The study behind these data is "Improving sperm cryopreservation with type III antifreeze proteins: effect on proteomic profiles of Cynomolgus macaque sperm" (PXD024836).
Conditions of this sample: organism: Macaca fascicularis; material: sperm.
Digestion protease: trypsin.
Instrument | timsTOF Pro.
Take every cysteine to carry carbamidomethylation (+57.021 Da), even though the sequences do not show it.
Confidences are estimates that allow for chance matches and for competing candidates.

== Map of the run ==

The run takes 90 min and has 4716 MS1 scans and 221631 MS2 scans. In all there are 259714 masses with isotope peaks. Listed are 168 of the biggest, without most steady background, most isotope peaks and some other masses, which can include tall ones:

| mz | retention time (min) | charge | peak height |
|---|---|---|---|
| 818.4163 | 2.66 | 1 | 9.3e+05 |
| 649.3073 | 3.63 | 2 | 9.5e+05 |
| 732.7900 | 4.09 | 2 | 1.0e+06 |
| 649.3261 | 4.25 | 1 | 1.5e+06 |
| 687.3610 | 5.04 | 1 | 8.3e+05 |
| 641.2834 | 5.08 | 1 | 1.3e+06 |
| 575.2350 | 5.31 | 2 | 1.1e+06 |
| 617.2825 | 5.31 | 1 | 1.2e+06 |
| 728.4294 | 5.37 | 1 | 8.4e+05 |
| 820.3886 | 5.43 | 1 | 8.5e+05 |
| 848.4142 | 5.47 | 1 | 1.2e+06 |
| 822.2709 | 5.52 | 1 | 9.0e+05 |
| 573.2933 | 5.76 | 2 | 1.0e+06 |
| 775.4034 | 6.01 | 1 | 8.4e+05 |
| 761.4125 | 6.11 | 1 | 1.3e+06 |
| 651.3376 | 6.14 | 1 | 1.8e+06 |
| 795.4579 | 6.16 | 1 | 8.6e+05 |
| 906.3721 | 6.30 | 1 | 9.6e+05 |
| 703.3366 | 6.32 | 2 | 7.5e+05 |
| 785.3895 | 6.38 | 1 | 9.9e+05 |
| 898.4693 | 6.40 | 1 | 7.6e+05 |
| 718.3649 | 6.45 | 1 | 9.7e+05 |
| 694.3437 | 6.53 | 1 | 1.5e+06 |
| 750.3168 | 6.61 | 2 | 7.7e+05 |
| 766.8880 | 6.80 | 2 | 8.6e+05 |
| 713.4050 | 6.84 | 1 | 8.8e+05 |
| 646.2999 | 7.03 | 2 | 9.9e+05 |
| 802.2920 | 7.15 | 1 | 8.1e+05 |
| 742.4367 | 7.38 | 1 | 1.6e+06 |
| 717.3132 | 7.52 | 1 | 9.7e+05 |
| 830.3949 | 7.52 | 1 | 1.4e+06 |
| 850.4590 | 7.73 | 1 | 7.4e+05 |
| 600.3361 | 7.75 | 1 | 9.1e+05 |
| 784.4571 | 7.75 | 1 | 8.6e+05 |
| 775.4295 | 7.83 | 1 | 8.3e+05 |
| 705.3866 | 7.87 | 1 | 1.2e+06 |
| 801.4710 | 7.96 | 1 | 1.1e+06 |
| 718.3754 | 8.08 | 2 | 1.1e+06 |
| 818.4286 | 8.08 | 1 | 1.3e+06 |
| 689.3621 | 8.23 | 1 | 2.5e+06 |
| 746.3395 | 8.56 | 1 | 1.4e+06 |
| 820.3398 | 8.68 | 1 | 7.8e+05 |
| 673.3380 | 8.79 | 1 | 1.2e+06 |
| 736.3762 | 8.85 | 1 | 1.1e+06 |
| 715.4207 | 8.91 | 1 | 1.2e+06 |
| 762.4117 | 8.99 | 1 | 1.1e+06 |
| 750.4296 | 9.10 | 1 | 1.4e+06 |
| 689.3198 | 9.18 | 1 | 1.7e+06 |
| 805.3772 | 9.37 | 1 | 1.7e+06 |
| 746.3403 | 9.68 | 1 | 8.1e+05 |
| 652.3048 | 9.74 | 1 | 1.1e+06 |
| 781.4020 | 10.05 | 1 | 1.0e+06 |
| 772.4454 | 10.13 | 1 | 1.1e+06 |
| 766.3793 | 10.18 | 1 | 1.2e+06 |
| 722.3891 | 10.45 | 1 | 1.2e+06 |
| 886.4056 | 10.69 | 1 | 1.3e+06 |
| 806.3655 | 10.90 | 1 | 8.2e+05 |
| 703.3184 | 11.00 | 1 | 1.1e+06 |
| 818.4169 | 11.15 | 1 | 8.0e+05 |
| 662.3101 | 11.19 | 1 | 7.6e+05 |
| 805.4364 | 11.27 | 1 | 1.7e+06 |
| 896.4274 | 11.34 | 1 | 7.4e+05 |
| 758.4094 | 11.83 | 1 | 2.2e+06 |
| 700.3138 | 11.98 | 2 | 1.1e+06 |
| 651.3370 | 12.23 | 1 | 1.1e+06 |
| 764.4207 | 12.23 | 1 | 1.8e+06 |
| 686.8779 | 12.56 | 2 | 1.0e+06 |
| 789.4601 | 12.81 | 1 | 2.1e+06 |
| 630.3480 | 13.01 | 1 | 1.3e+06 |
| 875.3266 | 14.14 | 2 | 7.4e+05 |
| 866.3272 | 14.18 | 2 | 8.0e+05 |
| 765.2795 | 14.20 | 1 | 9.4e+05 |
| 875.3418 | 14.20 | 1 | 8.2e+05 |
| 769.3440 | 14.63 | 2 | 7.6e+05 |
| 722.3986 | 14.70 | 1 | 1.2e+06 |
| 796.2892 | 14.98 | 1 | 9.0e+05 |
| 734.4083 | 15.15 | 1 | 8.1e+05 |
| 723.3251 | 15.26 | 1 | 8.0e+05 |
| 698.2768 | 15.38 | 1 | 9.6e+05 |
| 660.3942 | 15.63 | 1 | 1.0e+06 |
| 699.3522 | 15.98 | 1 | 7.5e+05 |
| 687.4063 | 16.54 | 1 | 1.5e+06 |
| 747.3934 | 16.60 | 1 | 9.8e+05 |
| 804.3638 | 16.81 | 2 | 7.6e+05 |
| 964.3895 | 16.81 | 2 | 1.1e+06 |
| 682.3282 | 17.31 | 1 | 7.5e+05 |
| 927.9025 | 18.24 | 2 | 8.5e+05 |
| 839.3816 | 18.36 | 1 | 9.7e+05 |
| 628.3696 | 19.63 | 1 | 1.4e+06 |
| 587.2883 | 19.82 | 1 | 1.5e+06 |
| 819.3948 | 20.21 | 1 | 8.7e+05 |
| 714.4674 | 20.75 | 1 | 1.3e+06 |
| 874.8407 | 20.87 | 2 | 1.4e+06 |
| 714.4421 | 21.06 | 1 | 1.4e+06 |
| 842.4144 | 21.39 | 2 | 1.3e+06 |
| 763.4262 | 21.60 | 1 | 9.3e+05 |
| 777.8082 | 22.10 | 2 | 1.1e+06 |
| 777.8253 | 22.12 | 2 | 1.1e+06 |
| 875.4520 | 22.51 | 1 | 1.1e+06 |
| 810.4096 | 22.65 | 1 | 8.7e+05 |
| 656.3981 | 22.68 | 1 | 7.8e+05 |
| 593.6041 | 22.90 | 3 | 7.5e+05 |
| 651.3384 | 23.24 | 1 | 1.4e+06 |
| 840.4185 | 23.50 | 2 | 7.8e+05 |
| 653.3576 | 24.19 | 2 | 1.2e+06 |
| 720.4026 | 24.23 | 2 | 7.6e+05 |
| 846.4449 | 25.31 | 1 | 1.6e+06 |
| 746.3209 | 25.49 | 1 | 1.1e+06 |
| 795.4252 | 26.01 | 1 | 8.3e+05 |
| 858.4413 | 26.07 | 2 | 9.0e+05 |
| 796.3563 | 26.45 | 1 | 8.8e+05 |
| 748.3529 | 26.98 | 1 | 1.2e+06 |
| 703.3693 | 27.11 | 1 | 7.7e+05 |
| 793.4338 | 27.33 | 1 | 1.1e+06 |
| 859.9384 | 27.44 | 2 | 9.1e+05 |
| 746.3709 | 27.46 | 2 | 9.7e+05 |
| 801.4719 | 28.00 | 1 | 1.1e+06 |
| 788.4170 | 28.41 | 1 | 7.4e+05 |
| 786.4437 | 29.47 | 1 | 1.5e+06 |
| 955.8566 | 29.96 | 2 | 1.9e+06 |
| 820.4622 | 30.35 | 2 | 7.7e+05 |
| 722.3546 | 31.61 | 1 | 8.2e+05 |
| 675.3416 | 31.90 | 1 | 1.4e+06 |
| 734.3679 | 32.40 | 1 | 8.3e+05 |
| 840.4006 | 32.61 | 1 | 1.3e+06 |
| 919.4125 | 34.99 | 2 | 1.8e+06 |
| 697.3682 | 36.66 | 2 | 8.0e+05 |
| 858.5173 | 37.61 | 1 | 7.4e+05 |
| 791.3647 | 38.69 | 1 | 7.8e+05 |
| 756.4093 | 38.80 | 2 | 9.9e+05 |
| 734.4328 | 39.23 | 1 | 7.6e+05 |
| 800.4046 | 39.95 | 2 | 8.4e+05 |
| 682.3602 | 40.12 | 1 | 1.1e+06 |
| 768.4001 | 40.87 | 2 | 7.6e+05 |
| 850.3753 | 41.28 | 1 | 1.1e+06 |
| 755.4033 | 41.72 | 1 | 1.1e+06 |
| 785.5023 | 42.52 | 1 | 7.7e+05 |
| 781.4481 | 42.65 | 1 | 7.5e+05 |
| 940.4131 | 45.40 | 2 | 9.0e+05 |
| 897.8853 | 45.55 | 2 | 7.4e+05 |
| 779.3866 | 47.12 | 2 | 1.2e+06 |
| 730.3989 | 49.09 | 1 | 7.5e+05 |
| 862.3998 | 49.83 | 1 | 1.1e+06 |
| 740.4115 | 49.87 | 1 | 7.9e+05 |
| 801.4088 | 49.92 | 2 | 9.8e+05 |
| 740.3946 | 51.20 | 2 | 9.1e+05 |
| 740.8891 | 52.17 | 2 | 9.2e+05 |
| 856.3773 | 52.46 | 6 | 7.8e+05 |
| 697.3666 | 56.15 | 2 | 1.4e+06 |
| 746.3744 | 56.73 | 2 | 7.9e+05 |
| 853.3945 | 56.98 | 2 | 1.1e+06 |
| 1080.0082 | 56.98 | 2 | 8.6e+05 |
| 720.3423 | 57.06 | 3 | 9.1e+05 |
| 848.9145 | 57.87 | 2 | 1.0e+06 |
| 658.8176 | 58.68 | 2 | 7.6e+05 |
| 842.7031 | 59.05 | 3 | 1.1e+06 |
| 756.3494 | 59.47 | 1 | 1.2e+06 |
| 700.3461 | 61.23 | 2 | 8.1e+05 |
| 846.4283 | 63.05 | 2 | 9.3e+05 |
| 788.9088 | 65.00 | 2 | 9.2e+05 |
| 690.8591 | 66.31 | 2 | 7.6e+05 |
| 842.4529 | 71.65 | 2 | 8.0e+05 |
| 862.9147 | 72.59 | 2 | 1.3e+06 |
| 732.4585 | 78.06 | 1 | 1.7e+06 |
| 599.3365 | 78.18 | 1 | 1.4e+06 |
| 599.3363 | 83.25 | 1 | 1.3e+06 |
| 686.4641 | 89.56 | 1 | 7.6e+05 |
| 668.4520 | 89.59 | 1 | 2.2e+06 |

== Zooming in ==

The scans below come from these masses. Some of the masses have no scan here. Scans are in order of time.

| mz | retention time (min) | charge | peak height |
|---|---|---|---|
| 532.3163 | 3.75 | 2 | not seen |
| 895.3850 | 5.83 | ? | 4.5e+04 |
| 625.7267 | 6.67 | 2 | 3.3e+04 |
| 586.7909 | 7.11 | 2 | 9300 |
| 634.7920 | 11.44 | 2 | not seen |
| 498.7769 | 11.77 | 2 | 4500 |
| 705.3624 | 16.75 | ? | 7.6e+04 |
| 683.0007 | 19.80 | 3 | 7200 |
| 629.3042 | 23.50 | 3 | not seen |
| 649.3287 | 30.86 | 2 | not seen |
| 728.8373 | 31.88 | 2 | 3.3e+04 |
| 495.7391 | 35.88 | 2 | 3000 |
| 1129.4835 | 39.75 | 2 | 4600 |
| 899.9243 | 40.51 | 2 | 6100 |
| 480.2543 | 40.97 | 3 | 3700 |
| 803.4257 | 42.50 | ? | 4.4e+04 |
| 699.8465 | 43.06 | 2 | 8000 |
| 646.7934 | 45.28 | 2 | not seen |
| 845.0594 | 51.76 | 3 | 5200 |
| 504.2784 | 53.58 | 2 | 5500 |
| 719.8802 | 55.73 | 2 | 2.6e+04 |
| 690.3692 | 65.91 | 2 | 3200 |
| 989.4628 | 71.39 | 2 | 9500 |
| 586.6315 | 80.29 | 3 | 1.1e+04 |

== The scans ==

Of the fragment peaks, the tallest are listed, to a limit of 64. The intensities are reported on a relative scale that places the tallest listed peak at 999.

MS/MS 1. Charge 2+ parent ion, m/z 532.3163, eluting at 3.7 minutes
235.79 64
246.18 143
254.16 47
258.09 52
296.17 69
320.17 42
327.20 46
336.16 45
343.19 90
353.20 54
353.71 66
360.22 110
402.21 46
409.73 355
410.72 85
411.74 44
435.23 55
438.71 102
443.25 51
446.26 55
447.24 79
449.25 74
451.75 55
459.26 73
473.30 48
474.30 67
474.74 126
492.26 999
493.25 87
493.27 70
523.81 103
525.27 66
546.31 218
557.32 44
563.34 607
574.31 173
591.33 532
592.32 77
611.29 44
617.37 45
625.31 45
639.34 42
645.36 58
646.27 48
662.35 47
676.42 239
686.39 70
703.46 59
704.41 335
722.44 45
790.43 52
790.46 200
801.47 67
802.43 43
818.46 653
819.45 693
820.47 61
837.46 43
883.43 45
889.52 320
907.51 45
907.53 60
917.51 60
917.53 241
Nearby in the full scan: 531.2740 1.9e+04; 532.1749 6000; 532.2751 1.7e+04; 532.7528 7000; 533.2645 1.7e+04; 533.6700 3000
Annotation:
y2 +VK: 246.18
y3 +N: 360.22
y4 +I: 473.30
y8: 907.53
b2 +RP: 254.16
b4 +TH: 492.26
b5 +V: 591.33
b5^2: 296.17
b6 +I: 704.41
b7 +N: 818.46
b7^2: 409.73
b8 +V: 917.53
b8^2: 459.26
y3-NH3: 343.19
y8-H2O: 889.52
b5-NH3: 574.31
a5: 563.34
a6: 676.42
a7: 790.46
precursor-NH3^2: 523.81
int(VIN): 327.20
int(PTH): 336.16
int(PTHV): 435.23
Peptide: RPTHVINVK [99%]

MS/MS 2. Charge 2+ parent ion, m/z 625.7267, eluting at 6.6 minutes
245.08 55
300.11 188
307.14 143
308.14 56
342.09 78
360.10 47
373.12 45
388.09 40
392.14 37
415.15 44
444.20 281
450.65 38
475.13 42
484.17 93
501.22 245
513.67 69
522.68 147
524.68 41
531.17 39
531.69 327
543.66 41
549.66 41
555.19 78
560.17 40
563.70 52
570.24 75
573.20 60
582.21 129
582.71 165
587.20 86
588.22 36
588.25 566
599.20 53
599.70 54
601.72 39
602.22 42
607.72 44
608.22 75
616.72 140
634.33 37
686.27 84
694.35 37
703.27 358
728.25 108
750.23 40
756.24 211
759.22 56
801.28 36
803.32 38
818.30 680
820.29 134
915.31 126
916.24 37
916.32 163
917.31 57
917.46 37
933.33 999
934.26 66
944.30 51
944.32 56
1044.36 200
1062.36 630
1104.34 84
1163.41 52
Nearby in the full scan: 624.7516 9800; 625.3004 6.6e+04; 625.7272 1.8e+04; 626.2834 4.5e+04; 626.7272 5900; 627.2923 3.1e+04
Annotation:
y2 +CK: 307.14
y3 +H: 444.20
y4 +G: 501.22
y5 +S: 588.25
y6 +D: 703.27
y7 +D: 818.30
y8 +D: 933.33
y9 +E: 1062.36
y9^2: 531.69
y10 +T: 1163.41
y10^2: 582.21
b7: 750.23
b9 +GH: 944.32
b10 +C: 1104.34
y5-H2O: 570.24
y7-NH3: 801.28
y8-H2O: 915.31
y9-H2O: 1044.36
y9-H2O^2: 522.68
y10-H2O^2: 573.20
b3-H2O: 300.11
b10-H2O^2: 543.66
a9: 916.32
precursor-H2O^2: 616.72
int(ED): 245.08
int(EDD-H2O): 342.09
int(EDD): 360.10
y10^2 iso1: 582.71
Peptide: STEDDDSGHCK [99%]

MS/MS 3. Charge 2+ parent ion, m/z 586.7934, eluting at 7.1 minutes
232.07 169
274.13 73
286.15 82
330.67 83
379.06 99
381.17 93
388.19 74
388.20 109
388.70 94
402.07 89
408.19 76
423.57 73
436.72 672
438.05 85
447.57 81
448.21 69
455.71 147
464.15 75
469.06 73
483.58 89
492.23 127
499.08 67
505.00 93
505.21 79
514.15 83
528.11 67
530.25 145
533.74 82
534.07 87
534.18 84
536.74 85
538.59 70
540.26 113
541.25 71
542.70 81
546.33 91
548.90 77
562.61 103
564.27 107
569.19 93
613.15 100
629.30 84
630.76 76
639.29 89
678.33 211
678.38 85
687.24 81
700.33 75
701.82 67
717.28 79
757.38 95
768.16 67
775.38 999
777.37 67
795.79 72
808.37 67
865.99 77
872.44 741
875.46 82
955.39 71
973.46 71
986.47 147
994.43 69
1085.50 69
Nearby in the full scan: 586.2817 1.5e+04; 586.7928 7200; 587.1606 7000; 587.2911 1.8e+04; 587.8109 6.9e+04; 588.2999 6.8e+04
Annotation:
y4: 492.23
y6 +SV: 678.33
y7 +P: 775.38
y7^2: 388.20
y8 +P: 872.44
y8^2: 436.72
y9 +N: 986.47
y2-H2O: 286.15
y6-H2O^2: 330.67
y7-H2O: 757.38
b4-NH3: 381.17
b6-H2O: 564.27
Peptide: VSNPPSVTSER [99%]

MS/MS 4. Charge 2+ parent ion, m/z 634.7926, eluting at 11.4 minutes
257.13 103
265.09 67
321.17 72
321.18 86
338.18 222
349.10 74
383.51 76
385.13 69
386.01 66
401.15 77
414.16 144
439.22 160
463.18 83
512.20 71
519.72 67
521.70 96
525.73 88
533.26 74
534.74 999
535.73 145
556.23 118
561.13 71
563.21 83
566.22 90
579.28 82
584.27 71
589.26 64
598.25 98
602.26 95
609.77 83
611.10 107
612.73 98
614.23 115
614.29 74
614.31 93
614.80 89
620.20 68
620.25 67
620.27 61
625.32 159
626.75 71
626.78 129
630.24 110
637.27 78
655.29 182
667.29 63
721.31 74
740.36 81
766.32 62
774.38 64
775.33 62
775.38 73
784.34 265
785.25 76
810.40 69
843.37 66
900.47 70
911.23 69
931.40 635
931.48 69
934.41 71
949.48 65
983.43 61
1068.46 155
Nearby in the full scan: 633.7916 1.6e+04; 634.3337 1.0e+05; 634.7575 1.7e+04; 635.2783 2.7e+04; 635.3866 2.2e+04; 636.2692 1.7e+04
Annotation:
y3 +TYR: 439.22
y5 +TD: 655.29
y6 +E: 784.34
y8 +HF: 1068.46
y8^2: 534.74
y9^2 +V: 584.27
b3 +TVH: 338.18
b5 +FE: 614.29
b8 +TDT: 931.40
y6-H2O: 766.32
y8-H2O^2: 525.73
Peptide: TVHFETDTYR [99%]

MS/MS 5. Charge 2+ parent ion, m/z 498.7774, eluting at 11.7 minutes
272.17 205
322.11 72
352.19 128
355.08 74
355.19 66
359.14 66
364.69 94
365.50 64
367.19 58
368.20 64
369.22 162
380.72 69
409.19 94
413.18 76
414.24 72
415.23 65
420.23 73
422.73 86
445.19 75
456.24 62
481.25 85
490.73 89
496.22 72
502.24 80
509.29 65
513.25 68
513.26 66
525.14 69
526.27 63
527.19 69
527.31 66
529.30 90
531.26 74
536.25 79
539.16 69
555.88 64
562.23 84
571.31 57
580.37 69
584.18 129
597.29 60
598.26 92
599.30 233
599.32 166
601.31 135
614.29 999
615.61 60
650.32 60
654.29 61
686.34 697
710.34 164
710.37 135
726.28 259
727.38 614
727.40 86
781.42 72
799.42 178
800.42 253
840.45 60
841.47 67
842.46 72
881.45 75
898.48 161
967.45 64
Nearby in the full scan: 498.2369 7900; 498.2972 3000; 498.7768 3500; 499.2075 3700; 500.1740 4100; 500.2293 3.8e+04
Annotation:
y4: 513.26
y5 +T: 614.29
y6 +L: 727.38
y7 +I: 840.45
y3-NH3: 409.19
y4-NH3: 496.22
y6-NH3: 710.37
y6-H2O^2: 355.19
Peptide: VGILTSNHR [85%]; alternatively VPLSTEPPR at M+1 [10%]

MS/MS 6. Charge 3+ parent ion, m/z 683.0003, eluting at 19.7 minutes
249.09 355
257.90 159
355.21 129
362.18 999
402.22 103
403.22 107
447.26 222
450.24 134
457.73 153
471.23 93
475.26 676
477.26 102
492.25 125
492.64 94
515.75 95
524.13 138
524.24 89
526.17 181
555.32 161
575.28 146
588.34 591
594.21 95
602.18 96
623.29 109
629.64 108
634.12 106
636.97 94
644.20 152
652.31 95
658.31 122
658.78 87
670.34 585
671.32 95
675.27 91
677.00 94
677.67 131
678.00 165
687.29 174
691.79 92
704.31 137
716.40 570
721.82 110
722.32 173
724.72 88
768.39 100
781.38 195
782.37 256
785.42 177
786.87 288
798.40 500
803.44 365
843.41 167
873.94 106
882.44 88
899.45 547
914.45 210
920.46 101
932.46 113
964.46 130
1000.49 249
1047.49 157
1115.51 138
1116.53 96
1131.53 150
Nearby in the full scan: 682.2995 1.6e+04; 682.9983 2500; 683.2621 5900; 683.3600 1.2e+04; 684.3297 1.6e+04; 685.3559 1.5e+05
Annotation:
y5: 555.32
y6 +D: 670.34
y7 +Q: 798.40
y8 +T: 899.45
y9 +T: 1000.49
y10 +D: 1115.51
y14^2: 786.87
y15^2 +L: 843.41
b3 +[-18.0106]-EHL: 362.18
b4 +L: 475.26
b5 +L: 588.34
b6 +Q: 716.40
b7 +S: 803.44
b7^2: 402.22
b8 +E: 932.46
b9 +D: 1047.49
y7-NH3: 781.38
y13-NH3^2: 721.82
b7-H2O: 785.42
b8-H2O: 914.45
b8-H2O^2: 457.73
precursor-H2O^3: 677.00
y13-NH3^2 iso1: 722.32
Peptide: [-18.0106]-EHLLLQSEDTTQDSLHAK [75%]

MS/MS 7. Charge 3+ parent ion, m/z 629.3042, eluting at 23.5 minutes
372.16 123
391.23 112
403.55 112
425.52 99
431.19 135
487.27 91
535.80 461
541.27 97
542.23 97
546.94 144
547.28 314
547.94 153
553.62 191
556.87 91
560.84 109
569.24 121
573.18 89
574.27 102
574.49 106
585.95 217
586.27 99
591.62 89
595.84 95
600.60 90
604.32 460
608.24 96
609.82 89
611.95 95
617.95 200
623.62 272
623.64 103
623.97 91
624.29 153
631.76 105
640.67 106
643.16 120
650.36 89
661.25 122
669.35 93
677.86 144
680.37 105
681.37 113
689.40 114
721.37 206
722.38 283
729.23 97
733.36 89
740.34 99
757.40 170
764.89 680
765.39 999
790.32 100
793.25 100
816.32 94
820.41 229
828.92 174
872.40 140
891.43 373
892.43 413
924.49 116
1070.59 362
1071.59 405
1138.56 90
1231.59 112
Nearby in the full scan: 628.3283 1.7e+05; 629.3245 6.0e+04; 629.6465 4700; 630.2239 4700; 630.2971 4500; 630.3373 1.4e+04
Annotation:
y3 +PFK: 391.23
y8^2: 487.27
y9 +P: 1070.59
y9^2: 535.80
y10^2 +H: 604.32
y11^2 +F: 677.86
y12^2 +S: 721.37
y13^2 +S: 764.89
y14^2 +Q: 828.92
b7: 816.32
y11-NH3^2: 669.35
y14-NH3^2: 820.41
b6-H2O: 661.25
precursor-NH3^3: 623.64
int(SFH): 372.16
int(PERPIS): 680.37
y13^2 iso1: 765.39
y9 iso1: 1071.59
Peptide: DNQSSFHPERPISPFK [99%]

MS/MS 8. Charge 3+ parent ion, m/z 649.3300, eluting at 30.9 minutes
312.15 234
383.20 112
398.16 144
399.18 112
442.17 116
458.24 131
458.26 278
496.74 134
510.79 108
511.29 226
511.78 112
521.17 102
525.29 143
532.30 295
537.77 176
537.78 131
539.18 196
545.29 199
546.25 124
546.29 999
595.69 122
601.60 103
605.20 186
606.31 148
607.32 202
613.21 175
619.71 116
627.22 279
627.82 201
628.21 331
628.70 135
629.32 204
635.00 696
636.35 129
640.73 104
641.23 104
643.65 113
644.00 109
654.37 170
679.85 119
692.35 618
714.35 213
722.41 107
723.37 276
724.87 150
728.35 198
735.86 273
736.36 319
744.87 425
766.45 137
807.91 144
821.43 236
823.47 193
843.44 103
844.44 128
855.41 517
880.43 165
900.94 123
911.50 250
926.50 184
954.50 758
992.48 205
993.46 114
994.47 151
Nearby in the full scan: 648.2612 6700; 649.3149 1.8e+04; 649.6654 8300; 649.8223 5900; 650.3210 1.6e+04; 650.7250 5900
Annotation:
y4: 458.26
y5 +S: 545.29
y6 +F: 692.35
y7 +Y: 855.41
y8 +H: 992.48
y8^2: 496.74
b3 +RPE: 383.20
b6 +K[+43.0058]VI: 766.45
b7 +G: 823.47
b8 +M: 954.50
b9^2 +H: 546.29
b10^2 +Y: 627.82
b12^2 +FS: 744.87
b5-NH3: 636.35
b9-NH3^2: 537.77
b12-H2O^2: 735.86
b12-NH3^2: 736.36
precursor-NH3^3: 643.65
int(PVD): 312.15
int(YFS): 398.16
int(SPVD): 399.18
Peptide: RPEK[+43.0058]VIGMHYFSPVDK [80%]

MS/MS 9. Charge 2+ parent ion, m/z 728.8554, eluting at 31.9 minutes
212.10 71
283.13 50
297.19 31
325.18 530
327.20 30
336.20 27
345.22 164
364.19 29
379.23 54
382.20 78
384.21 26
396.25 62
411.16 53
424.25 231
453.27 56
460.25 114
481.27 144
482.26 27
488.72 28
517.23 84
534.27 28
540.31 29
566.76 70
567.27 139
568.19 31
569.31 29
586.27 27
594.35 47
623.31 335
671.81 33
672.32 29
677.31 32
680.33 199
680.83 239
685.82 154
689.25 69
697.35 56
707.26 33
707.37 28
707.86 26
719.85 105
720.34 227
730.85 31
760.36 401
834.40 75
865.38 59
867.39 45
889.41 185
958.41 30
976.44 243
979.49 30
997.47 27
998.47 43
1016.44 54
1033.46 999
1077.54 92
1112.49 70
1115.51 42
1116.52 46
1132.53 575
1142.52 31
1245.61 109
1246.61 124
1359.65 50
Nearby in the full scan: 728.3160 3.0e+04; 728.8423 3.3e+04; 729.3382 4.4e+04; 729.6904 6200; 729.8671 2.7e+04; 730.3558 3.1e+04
Annotation:
y3 +VAR: 345.22
y4 +D: 460.25
y5 +Y: 623.31
y6 +H: 760.36
y7 +E: 889.41
y8 +S: 976.44
y9 +G: 1033.46
y9^2: 517.23
y10 +V: 1132.53
y10^2: 566.76
y11 +I: 1245.61
y12 +N: 1359.65
y12^2: 680.33
b2 +PN: 212.10
b3 +I: 325.18
b4 +V: 424.25
b5 +G: 481.27
b7 +SE: 697.35
b8 +H: 834.40
b9 +Y: 997.47
b10 +D: 1112.49
y9-NH3: 1016.44
y10-NH3: 1115.51
y12-NH3^2: 671.81
a3: 297.19
a5: 453.27
precursor-H2O^2: 719.85
precursor-NH3^2: 720.34
int(NIV): 327.20
int(GSEH): 411.16
y12^2 iso1: 680.83
y10-NH3 iso1: 1116.52
y11 iso1: 1246.61
Peptide: PNIVGSEHYDVAR [99%]

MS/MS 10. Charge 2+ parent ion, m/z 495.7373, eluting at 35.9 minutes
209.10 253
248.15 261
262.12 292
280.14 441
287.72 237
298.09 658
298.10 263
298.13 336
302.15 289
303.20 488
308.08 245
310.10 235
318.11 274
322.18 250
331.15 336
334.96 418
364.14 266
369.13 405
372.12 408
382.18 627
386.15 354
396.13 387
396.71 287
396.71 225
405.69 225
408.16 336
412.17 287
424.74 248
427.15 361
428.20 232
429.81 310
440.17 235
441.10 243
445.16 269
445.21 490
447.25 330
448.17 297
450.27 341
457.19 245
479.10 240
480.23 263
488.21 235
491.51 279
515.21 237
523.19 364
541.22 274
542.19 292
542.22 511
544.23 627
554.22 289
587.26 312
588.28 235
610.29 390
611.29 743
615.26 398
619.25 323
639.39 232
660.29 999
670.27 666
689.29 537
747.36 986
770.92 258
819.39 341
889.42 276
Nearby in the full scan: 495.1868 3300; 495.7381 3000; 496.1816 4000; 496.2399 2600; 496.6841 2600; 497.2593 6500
Annotation:
y3 +VGK: 303.20
y4 +F: 450.27
y5 +C: 610.29
y6 +H: 747.36
y8 +AA: 889.42
y8^2: 445.21
b5: 541.22
b6-H2O: 670.27
Peptide: TAAHCFVGK [95%]

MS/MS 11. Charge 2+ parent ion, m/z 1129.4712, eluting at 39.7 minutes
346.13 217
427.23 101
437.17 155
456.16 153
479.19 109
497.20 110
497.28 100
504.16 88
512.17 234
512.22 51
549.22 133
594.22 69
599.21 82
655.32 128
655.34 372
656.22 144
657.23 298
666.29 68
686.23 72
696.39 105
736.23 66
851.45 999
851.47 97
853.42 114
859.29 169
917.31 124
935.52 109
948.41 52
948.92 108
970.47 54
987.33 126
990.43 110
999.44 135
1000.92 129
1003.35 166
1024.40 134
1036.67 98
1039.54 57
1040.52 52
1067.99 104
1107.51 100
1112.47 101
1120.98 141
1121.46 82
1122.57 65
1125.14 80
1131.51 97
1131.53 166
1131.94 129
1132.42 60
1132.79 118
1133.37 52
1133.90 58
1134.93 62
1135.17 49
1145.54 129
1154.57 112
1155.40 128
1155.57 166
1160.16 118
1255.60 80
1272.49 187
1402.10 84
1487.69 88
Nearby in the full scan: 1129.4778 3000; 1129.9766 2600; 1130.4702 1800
Annotation:
y4: 427.23
y6 +ID: 655.34
y8 +PV: 851.47
y10 +TS: 1039.54
y11 +D: 1154.57
y12 +T: 1255.60
y18^2: 948.92
y19^2 +T: 999.44
b7: 859.29
b9 +GS: 1003.35
y19-H2O^2: 990.43
precursor-NH3^2: 1120.98
Peptide: METYCSSGSTDTSPVIDAVTH [90%]

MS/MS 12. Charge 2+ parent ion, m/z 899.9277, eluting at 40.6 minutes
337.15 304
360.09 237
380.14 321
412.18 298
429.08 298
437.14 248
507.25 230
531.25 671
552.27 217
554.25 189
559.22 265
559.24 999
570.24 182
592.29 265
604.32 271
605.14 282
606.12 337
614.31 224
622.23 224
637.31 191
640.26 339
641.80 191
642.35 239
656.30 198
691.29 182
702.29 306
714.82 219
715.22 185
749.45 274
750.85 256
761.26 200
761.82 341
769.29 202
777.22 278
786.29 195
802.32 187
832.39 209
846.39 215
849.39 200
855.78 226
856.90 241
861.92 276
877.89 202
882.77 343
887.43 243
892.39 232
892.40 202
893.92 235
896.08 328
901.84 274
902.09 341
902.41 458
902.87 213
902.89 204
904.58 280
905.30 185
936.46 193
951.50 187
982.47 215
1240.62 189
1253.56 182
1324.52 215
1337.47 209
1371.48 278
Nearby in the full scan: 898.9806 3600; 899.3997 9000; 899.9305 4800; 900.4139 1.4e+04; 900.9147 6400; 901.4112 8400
Annotation:
y4: 507.25
y11: 1240.62
b5: 559.24
b6 +P: 656.30
b9 +PVV: 951.50
Peptide: FPANEPPVVPDESCLK [40%]

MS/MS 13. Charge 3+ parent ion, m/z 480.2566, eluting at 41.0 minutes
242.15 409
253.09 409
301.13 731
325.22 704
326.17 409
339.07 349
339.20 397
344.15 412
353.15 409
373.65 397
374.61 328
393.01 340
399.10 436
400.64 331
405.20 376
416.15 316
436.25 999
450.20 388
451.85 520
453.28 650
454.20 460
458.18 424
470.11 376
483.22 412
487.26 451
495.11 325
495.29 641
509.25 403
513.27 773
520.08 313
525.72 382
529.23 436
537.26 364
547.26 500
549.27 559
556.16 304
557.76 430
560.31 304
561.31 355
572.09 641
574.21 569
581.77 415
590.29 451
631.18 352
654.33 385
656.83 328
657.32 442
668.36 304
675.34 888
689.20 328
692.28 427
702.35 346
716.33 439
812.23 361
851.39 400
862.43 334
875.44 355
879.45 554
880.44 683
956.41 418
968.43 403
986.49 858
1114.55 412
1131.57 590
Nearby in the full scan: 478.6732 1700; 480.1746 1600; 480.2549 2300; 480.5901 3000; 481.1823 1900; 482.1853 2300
Annotation:
y4: 560.31
y5 +D: 675.34
y7 +SL: 875.44
y9 +QQ: 1131.57
b4: 436.25
b8: 879.45
b10^2 +HY: 590.29
y5-H2O: 657.32
y8-NH3: 986.49
y9-NH3: 1114.55
b8-NH3: 862.43
b10-NH3^2: 581.77
int(PLQ): 339.20
int(QQS): 344.15
int(DHY): 416.15
int(LDHY): 529.23
Peptide: PPLQQSLDHYLK [65%]

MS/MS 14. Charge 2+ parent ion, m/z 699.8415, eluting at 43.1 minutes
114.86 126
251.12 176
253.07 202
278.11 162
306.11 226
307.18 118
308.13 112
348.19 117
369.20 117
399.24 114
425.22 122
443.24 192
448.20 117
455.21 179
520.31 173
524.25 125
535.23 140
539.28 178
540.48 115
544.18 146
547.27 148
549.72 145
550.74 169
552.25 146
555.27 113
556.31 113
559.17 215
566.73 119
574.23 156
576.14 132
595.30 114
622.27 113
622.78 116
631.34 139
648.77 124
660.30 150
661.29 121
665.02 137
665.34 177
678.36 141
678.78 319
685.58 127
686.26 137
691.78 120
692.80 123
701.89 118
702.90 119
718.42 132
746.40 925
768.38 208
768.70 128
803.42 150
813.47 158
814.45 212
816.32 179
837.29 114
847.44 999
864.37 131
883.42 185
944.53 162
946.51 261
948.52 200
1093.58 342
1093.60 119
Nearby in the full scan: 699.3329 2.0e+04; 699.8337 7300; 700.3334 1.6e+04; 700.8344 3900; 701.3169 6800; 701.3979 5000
Annotation:
y4: 520.31
y6 +PE: 746.40
y7 +T: 847.44
y8 +V: 946.51
y9 +F: 1093.58
b3 +SSM: 306.11
b5 +FV: 552.25
y5-H2O: 631.34
a3: 278.11
a5: 524.25
int(FVT): 348.19
Peptide: SSMFVTPEPIYK [90%]

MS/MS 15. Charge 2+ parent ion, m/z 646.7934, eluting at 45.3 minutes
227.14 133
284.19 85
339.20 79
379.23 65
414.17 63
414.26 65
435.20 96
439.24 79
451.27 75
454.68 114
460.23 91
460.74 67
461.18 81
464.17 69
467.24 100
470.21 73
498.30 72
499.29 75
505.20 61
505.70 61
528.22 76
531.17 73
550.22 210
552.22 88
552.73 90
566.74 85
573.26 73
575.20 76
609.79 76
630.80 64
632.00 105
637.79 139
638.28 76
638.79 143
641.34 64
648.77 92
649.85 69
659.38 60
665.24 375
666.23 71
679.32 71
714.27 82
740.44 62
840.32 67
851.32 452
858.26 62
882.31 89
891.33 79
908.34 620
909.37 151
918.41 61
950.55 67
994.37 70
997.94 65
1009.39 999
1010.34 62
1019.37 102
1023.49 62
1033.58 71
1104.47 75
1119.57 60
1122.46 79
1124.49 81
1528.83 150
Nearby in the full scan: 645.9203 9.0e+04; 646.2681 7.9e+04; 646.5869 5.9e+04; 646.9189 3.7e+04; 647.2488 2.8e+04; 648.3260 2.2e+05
Annotation:
y3 +MER: 435.20
y4 +D: 550.22
y5 +D: 665.24
y6 +W: 851.32
y7 +G: 908.34
y7^2: 454.68
y8 +T: 1009.39
y8^2: 505.20
y9 +I: 1122.46
b3 +GLI: 284.19
y7-NH3: 891.33
y9-H2O: 1104.47
y9-H2O^2: 552.73
precursor-H2O^2: 637.79
precursor-NH3^2: 638.28
y8^2 iso1: 505.70
Peptide: GLITGWDDMER [99%]

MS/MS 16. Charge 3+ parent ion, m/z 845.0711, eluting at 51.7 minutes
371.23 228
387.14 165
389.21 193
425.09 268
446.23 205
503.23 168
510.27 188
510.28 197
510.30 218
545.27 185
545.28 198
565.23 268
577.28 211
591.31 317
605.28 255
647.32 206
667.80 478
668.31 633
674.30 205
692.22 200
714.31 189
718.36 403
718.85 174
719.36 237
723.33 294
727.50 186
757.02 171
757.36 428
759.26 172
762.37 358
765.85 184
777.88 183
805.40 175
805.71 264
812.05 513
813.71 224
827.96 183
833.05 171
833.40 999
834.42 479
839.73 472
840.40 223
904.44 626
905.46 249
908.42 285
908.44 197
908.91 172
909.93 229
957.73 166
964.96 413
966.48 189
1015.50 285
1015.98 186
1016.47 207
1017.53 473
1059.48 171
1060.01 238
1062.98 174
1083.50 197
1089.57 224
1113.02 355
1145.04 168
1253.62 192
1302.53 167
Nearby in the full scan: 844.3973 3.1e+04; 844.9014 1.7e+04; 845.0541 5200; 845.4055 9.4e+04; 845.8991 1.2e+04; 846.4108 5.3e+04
Annotation:
y4: 510.28
y6 +DH: 762.37
y7 +A: 833.40
y8 +A: 904.44
y9 +L: 1017.53
y17^2: 908.42
y18^2 +I: 964.96
y19^2 +T: 1015.50
y23^3: 812.05
b6: 605.28
b7 +I: 718.36
b8 +S: 805.40
b21^2: 1062.98
Peptide: VFT[-18.0106]SSTISGGYAEYALAADHTVYK [15%]; alternatively VFTS[-18.0106]STISGGYAEYALAADHTVYK [10%]; alternatively VFTSS[-18.0106]TISGGYAEYALAADHTVYK [10%]; alternatively VFTSST[-18.0106]ISGGYAEYALAADHTVYK [5%]

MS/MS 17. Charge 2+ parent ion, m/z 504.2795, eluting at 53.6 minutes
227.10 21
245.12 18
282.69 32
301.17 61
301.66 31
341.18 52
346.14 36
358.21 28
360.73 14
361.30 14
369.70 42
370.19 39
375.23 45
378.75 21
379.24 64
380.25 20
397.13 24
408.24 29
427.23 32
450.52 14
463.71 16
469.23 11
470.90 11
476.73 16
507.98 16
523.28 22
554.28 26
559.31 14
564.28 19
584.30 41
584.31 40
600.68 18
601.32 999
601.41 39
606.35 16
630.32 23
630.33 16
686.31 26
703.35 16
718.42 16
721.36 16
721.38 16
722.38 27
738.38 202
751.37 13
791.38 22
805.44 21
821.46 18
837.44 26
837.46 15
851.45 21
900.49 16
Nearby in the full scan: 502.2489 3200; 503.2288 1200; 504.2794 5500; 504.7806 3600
Annotation:
y3 +LSR: 375.23
y5 +PE: 601.32
y5^2: 301.17
y6 +H: 738.38
y6^2: 369.70
y7 +V: 837.46
y2-NH3: 245.12
y3-NH3: 358.21
y5-NH3: 584.30
y6-NH3: 721.36
int(PE): 227.10
Peptide: GIVHPELSR [50%]; alternatively GLVHPELSR [50%]

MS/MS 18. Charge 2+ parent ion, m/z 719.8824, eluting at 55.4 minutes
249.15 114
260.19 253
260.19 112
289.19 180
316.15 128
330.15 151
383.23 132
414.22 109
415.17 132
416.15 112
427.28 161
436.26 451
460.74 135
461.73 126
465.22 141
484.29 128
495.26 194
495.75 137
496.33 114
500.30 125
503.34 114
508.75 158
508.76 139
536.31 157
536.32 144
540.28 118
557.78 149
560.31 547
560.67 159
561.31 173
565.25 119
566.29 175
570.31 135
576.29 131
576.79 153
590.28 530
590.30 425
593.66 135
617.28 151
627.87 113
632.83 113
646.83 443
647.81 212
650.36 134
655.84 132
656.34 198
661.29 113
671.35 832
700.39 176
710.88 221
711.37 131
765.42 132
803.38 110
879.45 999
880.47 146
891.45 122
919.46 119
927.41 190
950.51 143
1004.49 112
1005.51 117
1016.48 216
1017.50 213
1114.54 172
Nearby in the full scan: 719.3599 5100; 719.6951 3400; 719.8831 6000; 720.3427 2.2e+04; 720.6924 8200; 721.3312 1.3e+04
Annotation:
y2 +LK: 260.19
y4 +HY: 560.31
y9^2: 566.29
y11^2 +PL: 671.35
b4: 436.26
b8: 879.45
b9^2 +H: 508.76
b10^2 +Y: 590.30
b11^2 +L: 646.83
y9-NH3: 1114.54
y9-NH3^2: 557.78
precursor-H2O^2: 710.88
precursor-NH3^2: 711.37
int(SLD): 316.15
int(DHY): 416.15
Peptide: PPLQQSLDHYLK [95%]

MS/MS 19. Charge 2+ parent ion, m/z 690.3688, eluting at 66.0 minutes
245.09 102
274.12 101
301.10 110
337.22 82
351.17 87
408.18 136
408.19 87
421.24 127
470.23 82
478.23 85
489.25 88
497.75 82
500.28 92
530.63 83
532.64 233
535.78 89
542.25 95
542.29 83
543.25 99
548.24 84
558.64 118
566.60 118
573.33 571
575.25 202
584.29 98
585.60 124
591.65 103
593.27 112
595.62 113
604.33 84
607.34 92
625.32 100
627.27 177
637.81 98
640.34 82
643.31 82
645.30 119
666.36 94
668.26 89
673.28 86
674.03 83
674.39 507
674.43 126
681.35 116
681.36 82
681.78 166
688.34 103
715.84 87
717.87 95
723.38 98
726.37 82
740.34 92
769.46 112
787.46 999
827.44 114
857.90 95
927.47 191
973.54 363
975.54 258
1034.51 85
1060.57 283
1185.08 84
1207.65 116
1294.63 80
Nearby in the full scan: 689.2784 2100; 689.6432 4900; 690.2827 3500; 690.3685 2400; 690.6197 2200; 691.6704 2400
Annotation:
y5: 573.33
y6 +T: 674.39
y7 +L: 787.46
y8 +W: 973.54
y9 +S: 1060.57
y10 +F: 1207.65
y10^2: 604.33
b5: 593.27
y7-H2O: 769.46
b5-H2O: 575.25
b6-H2O: 688.34
precursor-H2O^2: 681.36
Peptide: ATFSWLTPVMVK [99%]

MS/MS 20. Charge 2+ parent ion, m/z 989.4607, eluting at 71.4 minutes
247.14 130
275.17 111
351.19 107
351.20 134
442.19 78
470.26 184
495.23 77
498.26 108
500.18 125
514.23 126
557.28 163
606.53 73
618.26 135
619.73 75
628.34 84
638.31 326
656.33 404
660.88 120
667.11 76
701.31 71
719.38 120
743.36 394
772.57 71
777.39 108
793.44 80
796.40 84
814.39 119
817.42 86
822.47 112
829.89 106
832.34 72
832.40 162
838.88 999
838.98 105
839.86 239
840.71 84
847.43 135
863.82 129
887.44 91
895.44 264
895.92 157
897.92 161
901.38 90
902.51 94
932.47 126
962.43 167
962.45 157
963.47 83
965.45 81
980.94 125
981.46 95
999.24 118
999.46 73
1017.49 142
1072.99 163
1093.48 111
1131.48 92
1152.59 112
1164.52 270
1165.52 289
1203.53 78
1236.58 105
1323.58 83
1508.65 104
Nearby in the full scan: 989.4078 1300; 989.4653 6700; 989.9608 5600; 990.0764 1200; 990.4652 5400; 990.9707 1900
Annotation:
y2 +QK: 275.17
y6: 719.38
y8 +AG: 847.43
y9 +D: 962.45
y10 +M: 1093.48
y11 +A: 1164.52
y14 +WSA: 1508.65
y16^2 +PA: 838.88
y17^2 +L: 895.44
b5: 470.26
b6 +W: 656.33
b7 +S: 743.36
b8 +A: 814.39
b11 +AMD: 1131.48
y16-H2O^2: 829.89
b6-H2O: 638.31
b8-H2O: 796.40
a6: 628.34
precursor-NH3^2: 980.94
y11 iso1: 1165.52
Peptide: TSLPAWSAAMDAGLEAMQK [99%]

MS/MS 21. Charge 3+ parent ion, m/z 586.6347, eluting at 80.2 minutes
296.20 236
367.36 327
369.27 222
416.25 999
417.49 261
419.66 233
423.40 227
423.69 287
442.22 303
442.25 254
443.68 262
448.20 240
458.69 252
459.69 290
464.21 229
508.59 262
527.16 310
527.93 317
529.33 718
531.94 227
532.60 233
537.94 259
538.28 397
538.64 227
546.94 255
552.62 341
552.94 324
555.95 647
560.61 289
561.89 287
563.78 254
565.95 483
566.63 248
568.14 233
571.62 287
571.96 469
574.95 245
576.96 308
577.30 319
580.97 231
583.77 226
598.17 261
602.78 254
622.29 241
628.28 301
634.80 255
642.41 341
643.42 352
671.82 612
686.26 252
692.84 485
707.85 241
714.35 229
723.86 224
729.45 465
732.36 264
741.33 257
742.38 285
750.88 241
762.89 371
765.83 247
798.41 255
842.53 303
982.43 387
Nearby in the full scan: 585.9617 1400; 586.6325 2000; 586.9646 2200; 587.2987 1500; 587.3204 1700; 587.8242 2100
Annotation: no ion series assigned
Peptide: unassigned

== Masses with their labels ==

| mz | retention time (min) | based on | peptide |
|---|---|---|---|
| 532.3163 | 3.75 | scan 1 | RPTHVINVK |
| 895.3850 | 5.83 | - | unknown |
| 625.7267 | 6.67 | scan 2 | STEDDDSGHCK |
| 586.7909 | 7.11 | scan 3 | VSNPPSVTSER |
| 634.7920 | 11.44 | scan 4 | TVHFETDTYR |
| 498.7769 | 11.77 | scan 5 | VGILTSNHR |
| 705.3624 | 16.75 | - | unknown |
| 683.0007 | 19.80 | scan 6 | [-18.0106]-EHLLLQSEDTTQDSLHAK (uncertain) |
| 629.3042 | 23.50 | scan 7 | DNQSSFHPERPISPFK |
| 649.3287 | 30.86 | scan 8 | RPEK[+43.0058]VIGMHYFSPVDK (uncertain) |
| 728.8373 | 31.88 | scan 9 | PNIVGSEHYDVAR |
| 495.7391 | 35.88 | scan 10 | TAAHCFVGK |
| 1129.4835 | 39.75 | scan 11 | METYCSSGSTDTSPVIDAVTH |
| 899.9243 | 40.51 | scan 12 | FPANEPPVVPDESCLK (only a guess) |
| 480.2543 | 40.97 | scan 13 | PPLQQSLDHYLK (uncertain) |
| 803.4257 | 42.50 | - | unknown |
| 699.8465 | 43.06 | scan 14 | SSMFVTPEPIYK |
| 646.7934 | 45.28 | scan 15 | GLITGWDDMER |
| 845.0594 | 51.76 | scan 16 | VFT[-18.0106]SSTISGGYAEYALAADHTVYK (only a guess) |
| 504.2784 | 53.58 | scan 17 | GIVHPELSR (I or L uncertain) |
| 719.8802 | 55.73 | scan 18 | PPLQQSLDHYLK |
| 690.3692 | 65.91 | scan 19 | ATFSWLTPVMVK |
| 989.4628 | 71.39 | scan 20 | TSLPAWSAAMDAGLEAMQK |
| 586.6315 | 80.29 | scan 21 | unknown |